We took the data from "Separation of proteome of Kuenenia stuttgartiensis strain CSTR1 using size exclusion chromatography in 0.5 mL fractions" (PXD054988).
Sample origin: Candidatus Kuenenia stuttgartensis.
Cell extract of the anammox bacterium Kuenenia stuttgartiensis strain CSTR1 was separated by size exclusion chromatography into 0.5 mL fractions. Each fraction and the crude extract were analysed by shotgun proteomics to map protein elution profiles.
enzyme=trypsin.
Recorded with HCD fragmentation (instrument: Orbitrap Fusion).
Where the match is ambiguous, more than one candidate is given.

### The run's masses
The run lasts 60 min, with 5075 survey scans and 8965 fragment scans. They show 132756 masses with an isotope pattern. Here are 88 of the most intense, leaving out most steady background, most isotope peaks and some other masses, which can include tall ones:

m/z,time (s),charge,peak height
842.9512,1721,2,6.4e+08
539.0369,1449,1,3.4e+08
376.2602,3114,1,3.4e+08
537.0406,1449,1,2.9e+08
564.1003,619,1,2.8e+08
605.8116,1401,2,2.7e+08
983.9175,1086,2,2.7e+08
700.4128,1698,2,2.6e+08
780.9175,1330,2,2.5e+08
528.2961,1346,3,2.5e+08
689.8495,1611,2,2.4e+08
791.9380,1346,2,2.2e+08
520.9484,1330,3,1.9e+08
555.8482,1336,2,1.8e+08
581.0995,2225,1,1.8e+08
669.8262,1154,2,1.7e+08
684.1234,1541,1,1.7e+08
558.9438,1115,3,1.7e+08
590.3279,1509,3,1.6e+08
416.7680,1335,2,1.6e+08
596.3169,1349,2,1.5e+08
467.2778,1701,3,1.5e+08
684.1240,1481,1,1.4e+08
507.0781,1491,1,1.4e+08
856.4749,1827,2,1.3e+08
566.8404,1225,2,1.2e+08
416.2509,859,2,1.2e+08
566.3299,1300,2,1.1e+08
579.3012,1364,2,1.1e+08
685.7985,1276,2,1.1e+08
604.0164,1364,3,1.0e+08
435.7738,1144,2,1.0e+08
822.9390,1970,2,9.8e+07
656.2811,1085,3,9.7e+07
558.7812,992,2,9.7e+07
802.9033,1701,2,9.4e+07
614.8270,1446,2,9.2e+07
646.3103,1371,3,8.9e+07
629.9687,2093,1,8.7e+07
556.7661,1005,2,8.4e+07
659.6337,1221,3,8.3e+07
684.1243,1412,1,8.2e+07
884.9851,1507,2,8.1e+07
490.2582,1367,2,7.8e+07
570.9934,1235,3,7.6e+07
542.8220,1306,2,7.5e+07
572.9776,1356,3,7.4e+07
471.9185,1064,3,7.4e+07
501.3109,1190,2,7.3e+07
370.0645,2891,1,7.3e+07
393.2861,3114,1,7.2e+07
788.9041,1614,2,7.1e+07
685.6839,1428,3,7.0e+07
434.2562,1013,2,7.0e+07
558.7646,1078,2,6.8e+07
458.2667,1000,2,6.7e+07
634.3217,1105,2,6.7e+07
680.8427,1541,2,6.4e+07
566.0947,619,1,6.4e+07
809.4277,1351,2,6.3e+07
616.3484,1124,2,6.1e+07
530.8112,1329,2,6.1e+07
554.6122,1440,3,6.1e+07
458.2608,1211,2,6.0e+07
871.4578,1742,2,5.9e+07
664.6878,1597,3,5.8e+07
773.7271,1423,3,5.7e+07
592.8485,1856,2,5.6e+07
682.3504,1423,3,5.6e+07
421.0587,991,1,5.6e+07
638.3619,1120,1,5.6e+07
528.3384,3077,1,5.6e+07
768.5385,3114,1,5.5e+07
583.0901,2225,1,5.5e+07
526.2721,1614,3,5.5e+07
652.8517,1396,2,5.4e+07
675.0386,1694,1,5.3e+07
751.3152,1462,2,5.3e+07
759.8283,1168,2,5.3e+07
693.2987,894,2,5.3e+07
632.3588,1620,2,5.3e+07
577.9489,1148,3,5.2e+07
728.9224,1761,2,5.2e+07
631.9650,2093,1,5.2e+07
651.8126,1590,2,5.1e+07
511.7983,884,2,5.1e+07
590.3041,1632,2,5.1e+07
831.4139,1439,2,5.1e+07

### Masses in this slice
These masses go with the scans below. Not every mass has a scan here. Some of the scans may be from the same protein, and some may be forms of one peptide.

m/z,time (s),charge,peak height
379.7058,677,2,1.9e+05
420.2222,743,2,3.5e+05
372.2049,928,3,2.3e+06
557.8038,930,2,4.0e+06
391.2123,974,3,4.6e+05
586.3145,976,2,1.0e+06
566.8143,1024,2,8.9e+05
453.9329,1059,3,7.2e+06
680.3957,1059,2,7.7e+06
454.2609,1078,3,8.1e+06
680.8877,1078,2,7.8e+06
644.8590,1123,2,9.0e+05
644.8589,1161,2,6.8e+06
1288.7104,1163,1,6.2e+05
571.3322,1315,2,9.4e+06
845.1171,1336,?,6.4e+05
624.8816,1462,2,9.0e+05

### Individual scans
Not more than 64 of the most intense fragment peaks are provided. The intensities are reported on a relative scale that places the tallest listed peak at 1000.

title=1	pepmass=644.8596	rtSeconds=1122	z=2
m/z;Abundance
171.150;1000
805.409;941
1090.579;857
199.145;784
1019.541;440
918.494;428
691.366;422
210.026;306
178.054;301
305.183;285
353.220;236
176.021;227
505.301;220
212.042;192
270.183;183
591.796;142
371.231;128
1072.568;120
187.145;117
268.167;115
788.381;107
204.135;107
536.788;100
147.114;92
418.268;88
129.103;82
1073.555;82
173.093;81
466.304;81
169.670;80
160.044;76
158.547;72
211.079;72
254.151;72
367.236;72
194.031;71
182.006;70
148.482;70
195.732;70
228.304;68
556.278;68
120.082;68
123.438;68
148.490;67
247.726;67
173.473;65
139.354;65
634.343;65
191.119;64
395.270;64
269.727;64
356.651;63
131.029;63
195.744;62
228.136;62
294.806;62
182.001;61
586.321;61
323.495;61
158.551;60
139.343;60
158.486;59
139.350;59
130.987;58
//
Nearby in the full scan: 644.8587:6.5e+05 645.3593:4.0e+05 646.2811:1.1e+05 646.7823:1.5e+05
Likeliest peptide: unknown

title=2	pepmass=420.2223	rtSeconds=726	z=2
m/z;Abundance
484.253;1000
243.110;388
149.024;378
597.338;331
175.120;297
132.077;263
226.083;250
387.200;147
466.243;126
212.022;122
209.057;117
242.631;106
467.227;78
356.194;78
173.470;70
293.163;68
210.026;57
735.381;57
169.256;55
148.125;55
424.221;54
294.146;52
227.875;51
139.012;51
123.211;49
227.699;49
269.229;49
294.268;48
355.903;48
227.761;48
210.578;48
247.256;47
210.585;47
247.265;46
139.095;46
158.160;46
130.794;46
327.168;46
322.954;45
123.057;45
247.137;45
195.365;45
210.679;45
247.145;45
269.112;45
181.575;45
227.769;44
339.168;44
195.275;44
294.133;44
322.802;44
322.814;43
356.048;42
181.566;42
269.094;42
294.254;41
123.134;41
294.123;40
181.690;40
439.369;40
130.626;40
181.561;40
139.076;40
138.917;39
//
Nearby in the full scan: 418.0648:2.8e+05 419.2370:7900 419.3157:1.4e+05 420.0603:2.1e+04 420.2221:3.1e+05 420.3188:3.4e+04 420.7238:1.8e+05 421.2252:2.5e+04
Likeliest peptide: NQLPPDR, probable
From: peptidylprolyl isomerase (surA, Q1PW67, Kuenenia stuttgartiensis)
Interpreted peaks: y4 = 484.253 | b2 = 243.110 | y5 = 597.338 | y1 = 175.120 | b2-NH3 = 226.083 | y3 = 387.200 | y4-H2O = 466.243 | y4²⁺ = 242.631 | y4-NH3 = 467.227 | b3 = 356.194 | b3-NH3 = 339.168

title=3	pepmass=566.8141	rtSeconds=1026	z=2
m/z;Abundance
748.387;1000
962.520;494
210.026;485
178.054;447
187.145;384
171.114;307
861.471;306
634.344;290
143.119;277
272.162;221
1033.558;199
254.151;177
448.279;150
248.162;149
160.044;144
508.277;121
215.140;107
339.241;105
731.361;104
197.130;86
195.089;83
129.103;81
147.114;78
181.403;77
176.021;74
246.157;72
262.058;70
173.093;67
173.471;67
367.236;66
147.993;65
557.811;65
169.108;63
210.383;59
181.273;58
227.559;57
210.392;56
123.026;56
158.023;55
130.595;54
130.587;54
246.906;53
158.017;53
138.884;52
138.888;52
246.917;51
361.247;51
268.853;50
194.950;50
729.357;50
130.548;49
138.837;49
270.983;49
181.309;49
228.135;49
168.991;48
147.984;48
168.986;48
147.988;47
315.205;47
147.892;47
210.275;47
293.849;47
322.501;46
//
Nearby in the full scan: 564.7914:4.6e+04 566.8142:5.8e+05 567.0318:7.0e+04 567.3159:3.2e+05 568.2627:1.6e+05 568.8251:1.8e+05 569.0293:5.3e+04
Likeliest peptide: VATINGESITK, secure
From: peptidylprolyl isomerase (surA, Q1PW67, Kuenenia stuttgartiensis)
Interpreted peaks: y7 = 748.387 | y9 = 962.520 | TI-CO internal = 187.145 | b2 = 171.114 | y8 = 861.471 | y6 = 634.344 | a2 = 143.119 | b3 = 272.162 | y10 = 1033.558 | b3-H2O = 254.151 | y4 = 448.279 | y2 = 248.162 | y10-H2O²⁺ = 508.277 | TI internal = 215.140 | y7-NH3 = 731.361 | TI-H2O internal = 197.130 | y1-H2O = 129.103 | y1 = 147.114 | AT internal = 173.093 | b4-H2O = 367.236 | prec-H2O²⁺ = 557.811 | y3 = 361.247 | IN internal = 228.135

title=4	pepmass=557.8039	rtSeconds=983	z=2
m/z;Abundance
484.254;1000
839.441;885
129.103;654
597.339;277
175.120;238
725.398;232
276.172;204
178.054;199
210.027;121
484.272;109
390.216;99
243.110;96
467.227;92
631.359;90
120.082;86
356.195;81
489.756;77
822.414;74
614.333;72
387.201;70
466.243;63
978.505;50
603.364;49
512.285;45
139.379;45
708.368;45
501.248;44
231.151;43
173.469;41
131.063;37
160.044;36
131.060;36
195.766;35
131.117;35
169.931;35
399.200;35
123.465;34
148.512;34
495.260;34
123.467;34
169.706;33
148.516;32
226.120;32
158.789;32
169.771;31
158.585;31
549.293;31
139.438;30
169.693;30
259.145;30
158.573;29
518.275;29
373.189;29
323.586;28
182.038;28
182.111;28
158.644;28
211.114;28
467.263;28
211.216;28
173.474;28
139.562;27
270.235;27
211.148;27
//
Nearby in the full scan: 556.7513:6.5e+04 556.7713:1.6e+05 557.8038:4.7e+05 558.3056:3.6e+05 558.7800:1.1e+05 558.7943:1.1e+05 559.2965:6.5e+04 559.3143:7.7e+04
Against scan 2, this peptide measures about 275.16 Da heavier. Recurring here: scan 2's y1, y3, y4 and y5. Shifted by that mass: scan 2's b2 to 518.275 (b4 here), b3 to 631.359 (b5 here).
Likeliest peptide: FKNQLPPDR, secure
From: peptidylprolyl isomerase (surA, Q1PW67, Kuenenia stuttgartiensis)
Interpreted peaks: y4 = 484.254 | y7 = 839.441 | y5 = 597.339 | y1 = 175.120 | y6 = 725.398 | b2 = 276.172 | y8²⁺ = 484.272 | b3 = 390.216 | NQ internal = 243.110 | y4-NH3 = 467.227 | b5 = 631.359 | immonium F = 120.082 | b6-NH3²⁺ = 356.195 | y7-NH3 = 822.414 | b5-NH3 = 614.333 | y3 = 387.201 | y4-H2O = 466.243 | a5 = 603.364 | y6-NH3 = 708.368 | b4-NH3 = 501.248 | prec-NH3²⁺ = 549.293 | b2-NH3 = 259.145 | b4 = 518.275 | b3-NH3 = 373.189

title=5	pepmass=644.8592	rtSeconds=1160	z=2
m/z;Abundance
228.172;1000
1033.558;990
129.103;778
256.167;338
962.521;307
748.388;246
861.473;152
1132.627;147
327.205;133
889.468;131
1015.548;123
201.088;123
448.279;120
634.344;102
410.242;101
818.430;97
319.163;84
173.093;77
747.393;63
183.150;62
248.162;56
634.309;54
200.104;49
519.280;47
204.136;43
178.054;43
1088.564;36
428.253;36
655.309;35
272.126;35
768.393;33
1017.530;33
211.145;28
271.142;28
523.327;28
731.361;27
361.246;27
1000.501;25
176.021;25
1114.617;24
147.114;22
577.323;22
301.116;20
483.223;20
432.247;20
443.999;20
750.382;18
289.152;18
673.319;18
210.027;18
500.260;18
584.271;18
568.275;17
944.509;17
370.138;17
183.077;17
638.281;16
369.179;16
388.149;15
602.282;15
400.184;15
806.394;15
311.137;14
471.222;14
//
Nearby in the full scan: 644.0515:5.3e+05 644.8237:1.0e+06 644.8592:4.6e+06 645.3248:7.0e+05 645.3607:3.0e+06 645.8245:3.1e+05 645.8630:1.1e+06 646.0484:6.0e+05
Against scan 3, the neutral mass is about 156.09 Da heavier. Recurring here: that scan's y2, y3, y4, y6, y7, y8, y9 and y10. Moved by the same mass: scan 3's b2 to 327.205 (b3 here), b3 to 428.253 (b4 here).
Likeliest peptide: [+57.0215]-VVATINGESITK, probable
From: peptidylprolyl isomerase (surA, Q1PW67, Kuenenia stuttgartiensis)
Interpreted peaks: a2 = 228.172 | y10 = 1033.558 | a1 = 129.103 | b2 = 256.167 | y9 = 962.521 | y7 = 748.388 | y8 = 861.473 | y11 = 1132.627 | b3 = 327.205 | y10-H2O = 1015.548 | y4 = 448.279 | y6 = 634.344 | b4-H2O = 410.242 | AT internal = 173.093 | y2 = 248.162 | b4 = 428.253 | b5-H2O = 523.327 | y7-NH3 = 731.361 | y3 = 361.246 | y11-H2O = 1114.617 | y1 = 147.114 | y5 = 577.323 | NGE internal = 301.116 | y9-H2O = 944.509 | NGES internal = 388.149

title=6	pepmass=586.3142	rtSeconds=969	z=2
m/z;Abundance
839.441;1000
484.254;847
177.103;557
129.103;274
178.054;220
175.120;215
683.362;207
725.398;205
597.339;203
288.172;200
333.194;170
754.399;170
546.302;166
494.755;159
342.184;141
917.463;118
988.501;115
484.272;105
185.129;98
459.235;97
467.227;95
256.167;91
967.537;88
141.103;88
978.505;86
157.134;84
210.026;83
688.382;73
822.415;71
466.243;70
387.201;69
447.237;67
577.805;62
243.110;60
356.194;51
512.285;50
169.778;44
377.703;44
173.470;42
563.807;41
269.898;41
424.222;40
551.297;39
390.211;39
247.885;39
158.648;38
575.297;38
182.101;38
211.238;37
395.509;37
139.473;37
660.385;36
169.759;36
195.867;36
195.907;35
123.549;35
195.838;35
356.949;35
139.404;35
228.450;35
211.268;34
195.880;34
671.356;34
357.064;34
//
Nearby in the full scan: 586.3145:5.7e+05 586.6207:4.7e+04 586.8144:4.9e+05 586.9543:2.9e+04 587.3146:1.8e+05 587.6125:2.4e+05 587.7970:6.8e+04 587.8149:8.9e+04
Relative to scan 4, this peptide measures about 57.02 Da heavier. Recurring here: scan 4's y1, y3, y4, y5, y6, y7 and y8²⁺. Moved by the same mass: scan 4's b2 to 333.194, b3 to 447.237, b4 to 575.297, b5 to 688.382.
Likeliest peptide: [+57.0215]-FKNQLPPDR, probable
From: peptidylprolyl isomerase (surA, Q1PW67, Kuenenia stuttgartiensis)
Interpreted peaks: y7 = 839.441 | y4 = 484.254 | a1 = 177.103 | y1 = 175.120 | y6 = 725.398 | y5 = 597.339 | b2 = 333.194 | y8²⁺ = 484.272 | y4-NH3 = 467.227 | y8 = 967.537 | b5 = 688.382 | y7-NH3 = 822.415 | y4-H2O = 466.243 | y3 = 387.201 | b3 = 447.237 | prec-NH3²⁺ = 577.805 | NQ internal = 243.110 | NQL internal = 356.194 | b4 = 575.297 | a5 = 660.385 | b5-NH3 = 671.356

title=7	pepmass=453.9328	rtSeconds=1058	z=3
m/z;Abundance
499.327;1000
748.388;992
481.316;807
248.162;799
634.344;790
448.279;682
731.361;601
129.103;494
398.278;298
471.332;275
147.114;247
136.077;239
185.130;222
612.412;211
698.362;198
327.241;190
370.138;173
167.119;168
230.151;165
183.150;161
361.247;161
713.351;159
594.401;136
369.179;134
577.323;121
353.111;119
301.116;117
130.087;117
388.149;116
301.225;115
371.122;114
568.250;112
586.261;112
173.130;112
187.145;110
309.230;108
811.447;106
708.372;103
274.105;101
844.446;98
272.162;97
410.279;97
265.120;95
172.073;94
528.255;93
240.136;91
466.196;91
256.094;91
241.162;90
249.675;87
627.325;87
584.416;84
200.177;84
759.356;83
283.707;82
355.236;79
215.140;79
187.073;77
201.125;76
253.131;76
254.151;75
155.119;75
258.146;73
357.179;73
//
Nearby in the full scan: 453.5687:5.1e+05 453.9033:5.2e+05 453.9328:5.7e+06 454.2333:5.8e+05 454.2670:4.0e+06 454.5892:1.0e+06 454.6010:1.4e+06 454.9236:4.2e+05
Relative to scan 5, this peptide measures about 71.07 Da heavier. The peaks in common include scan 5's y1, y2, y3, y4, y5, y6 and y7. Moved by the same mass: scan 5's b2 to 327.241 (b3 here), b3 to 398.278 (b4 here), b4 to 499.327 (b5 here).
Likeliest peptide: KVVATINGESITK, secure
From: peptidylprolyl isomerase (surA, Q1PW67, Kuenenia stuttgartiensis)
Interpreted peaks: b5 = 499.327 | y7 = 748.388 | b5-H2O = 481.316 | y2 = 248.162 | y6 = 634.344 | y4 = 448.279 | y7-NH3 = 731.361 | y1-H2O = 129.103 | b4 = 398.278 | a5 = 471.332 | y1 = 147.114 | b6 = 612.412 | b3 = 327.241 | y2-H2O = 230.151 | y3 = 361.247 | b6-H2O = 594.401 | y5 = 577.323 | NGE internal = 301.116 | y1-NH3 = 130.087 | NGES internal = 388.149 | SI-CO internal = 173.130 | TI-CO internal = 187.145 | b3-H2O = 309.230 | GES internal = 274.105 | y8-NH3 = 844.446 | VAT internal = 272.162 | NG internal = 172.073 | GES-H2O internal = 256.094 | b5-H2O²⁺ = 241.162 | a6 = 584.416 | a2 = 200.177 | TI internal = 215.140 | GE internal = 187.073 | SI internal = 201.125 | VAT-H2O internal = 254.151 | b3-H2O²⁺ = 155.119

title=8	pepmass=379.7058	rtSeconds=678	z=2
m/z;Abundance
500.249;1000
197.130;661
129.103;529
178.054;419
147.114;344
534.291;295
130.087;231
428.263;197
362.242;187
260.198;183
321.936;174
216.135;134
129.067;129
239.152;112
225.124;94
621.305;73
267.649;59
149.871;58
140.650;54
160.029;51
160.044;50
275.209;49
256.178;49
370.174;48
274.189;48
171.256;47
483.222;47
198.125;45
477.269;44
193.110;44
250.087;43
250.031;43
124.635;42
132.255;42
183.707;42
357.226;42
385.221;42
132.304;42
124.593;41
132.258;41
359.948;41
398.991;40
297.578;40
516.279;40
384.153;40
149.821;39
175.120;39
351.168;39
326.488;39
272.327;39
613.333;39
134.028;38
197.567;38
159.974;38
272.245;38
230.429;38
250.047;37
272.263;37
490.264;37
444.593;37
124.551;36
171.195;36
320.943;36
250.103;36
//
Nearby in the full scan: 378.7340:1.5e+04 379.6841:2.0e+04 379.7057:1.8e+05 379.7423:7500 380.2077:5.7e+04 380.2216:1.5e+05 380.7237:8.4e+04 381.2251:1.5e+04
Likeliest peptide: [-17.0265]-QIGDSKK, secure
From: peptidylprolyl isomerase (surA, Q1PW67, Kuenenia stuttgartiensis)
Interpreted peaks: a2 = 197.130 | y1-H2O = 129.103 | y1 = 147.114 | y5 = 534.291 | y1-NH3 = 130.087 | y3 = 362.242 | b2 = 225.124 | y5²⁺ = 267.649 | y2 = 275.209 | y4 = 477.269 | y5-H2O = 516.279

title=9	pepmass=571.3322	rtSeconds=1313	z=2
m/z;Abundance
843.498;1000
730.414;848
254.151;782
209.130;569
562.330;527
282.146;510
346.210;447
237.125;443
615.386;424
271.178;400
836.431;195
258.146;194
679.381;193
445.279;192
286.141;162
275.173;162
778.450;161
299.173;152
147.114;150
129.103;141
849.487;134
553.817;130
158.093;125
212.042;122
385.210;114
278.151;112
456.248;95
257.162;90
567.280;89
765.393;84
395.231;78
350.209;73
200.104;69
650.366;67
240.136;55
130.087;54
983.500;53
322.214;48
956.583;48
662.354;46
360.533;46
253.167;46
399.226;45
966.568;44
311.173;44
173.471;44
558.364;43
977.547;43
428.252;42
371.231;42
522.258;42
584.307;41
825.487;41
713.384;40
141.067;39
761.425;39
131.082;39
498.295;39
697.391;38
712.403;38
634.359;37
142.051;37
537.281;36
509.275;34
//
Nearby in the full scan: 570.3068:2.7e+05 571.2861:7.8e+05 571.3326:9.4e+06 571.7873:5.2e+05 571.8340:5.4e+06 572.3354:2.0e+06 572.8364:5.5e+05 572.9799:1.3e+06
Likeliest peptide: [+57.0215]-QIIDGLVAQK, favoured
From: peptidylprolyl isomerase (surA, Q1PW67, Kuenenia stuttgartiensis), if the peptide is right
Interpreted peaks: y8 = 843.498 | y7 = 730.414 | prec-H2O²⁺ = 562.330 | b2-NH3 = 282.146 | y3 = 346.210 | y6 = 615.386 | a2 = 271.178 | y2-NH3 = 258.146 | b6-H2O = 679.381 | y4 = 445.279 | IDG internal = 286.141 | y2 = 275.173 | b7-H2O = 778.450 | b2 = 299.173 | y1 = 147.114 | y1-H2O = 129.103 | b8-H2O = 849.487 | a1 = 158.093 | DGLV internal = 385.210 | y2-H2O = 257.162 | b5-NH3 = 567.280 | b3-NH3 = 395.231 | AQ internal = 200.104 | y1-NH3 = 130.087 | y9 = 956.583 | IIDG internal = 399.226 | y5 = 558.364 | b9-H2O = 977.547 | y4-NH3 = 428.252 | b5 = 584.307 | y8-H2O = 825.487 | y7-NH3 = 713.384 | b6 = 697.391 | y7-H2O = 712.403 | b4-H2O = 509.275

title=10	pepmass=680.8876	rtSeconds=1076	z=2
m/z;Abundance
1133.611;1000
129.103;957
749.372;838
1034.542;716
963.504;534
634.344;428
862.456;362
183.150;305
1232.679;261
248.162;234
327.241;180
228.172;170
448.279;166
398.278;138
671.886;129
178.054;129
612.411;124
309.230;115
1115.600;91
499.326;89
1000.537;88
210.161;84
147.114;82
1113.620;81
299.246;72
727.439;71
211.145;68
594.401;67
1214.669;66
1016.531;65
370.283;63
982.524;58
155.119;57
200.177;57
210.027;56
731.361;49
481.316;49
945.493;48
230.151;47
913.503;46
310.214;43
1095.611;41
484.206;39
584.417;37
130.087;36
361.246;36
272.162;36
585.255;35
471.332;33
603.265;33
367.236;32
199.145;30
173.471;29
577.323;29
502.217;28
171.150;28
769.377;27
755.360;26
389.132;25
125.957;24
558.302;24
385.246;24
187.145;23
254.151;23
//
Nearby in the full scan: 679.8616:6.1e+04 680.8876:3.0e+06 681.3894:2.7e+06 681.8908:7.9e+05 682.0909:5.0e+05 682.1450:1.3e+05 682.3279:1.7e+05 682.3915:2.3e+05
Against scan 7, this peptide measures about 0.98 Da heavier. The peaks in common include scan 7's b5, b6, y1, y2, y3, y4, y5 and y6. Shifted by that mass: that scan's y7 to 749.372.
Likeliest peptide: KVVATIN[+0.9840]GESITK, secure
From: peptidylprolyl isomerase (surA, Q1PW67, Kuenenia stuttgartiensis)
Interpreted peaks: y11 = 1133.611 | y1-H2O = 129.103 | y7 = 749.372 | y10 = 1034.542 | y9 = 963.504 | y6 = 634.344 | y8 = 862.456 | y12 = 1232.679 | y2 = 248.162 | b3 = 327.241 | b2 = 228.172 | y4 = 448.279 | b4 = 398.278 | prec-H2O²⁺ = 671.886 | b6 = 612.411 | b3-H2O = 309.230 | y11-H2O = 1115.600 | b5 = 499.326 | b10 = 1000.537 | b2-H2O = 210.161 | y1 = 147.114 | b11 = 1113.620 | a3 = 299.246 | b7 = 727.439 | b2-NH3 = 211.145 | b6-H2O = 594.401 | b12 = 1214.669 | y10-H2O = 1016.531 | a4 = 370.283 | b10-H2O = 982.524 | a2 = 200.177 | y7-H2O = 731.361 | b5-H2O = 481.316 | y9-H2O = 945.493 | y2-H2O = 230.151 | b9 = 913.503 | b3-NH3 = 310.214 | b11-H2O = 1095.611 | a6 = 584.417 | y1-NH3 = 130.087 | y3 = 361.246 | VAT internal = 272.162 | a5 = 471.332 | VV internal = 199.145 | y5 = 577.323 | VV-CO internal = 171.150 | N[+0.9840]GES internal = 389.132 | y11-H2O²⁺ = 558.302 | VATI internal = 385.246 | VAT-H2O internal = 254.151

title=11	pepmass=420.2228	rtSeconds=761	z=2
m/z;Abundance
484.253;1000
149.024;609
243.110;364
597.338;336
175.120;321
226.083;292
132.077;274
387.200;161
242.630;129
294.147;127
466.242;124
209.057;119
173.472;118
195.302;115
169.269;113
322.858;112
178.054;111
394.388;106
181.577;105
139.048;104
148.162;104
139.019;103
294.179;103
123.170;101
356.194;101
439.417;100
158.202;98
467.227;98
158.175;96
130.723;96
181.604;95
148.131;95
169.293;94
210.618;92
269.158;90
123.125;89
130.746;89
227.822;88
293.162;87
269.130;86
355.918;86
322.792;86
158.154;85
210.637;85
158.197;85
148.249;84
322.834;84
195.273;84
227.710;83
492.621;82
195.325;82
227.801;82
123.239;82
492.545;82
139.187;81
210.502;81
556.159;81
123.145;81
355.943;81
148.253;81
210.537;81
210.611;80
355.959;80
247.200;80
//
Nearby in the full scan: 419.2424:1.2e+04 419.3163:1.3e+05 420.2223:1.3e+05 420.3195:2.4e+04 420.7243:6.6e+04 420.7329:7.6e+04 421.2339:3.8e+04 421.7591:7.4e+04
The same precursor as scan 2. Shared peaks include that scan's b2, b3, y1, y3, y4, y4²⁺ and y5.
Likeliest peptide: NQLPPDR, probable
From: peptidylprolyl isomerase (surA, Q1PW67, Kuenenia stuttgartiensis)
Interpreted peaks: y4 = 484.253 | b2 = 243.110 | y5 = 597.338 | y1 = 175.120 | b2-NH3 = 226.083 | y3 = 387.200 | y4²⁺ = 242.630 | y4-H2O = 466.242 | b3 = 356.194 | y4-NH3 = 467.227

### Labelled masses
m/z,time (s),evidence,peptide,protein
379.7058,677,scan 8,[-17.0265]-QIGDSKK,surA
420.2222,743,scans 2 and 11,NQLPPDR,surA
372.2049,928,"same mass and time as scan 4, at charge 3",FKNQLPPDR,surA
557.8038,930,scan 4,FKNQLPPDR,surA
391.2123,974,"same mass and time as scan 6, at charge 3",[+57.0215]-FKNQLPPDR,surA
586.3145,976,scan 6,[+57.0215]-FKNQLPPDR,surA
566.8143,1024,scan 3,VATINGESITK,surA
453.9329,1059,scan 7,KVVATINGESITK,surA
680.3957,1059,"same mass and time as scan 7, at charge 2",KVVATINGESITK,surA
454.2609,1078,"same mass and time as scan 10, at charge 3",KVVATIN[+0.9840]GESITK,surA
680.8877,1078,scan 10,KVVATIN[+0.9840]GESITK,surA
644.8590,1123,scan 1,no label,-
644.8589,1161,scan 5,[+57.0215]-VVATINGESITK,surA
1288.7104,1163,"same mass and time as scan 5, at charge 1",[+57.0215]-VVATINGESITK,surA
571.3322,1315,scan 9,[+57.0215]-QIIDGLVAQK (uncertain),"surA, if the peptide is right"
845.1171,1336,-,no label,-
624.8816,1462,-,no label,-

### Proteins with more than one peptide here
- Scans 2, 3, 4, 5, 6, 7, 8, 10 and 11: 6 peptides of peptidylprolyl isomerase (surA, Q1PW67, Kuenenia stuttgartiensis). These scans cover residues 47-65 and 75-83 of its 333 residues. Scan 9 may belong here too.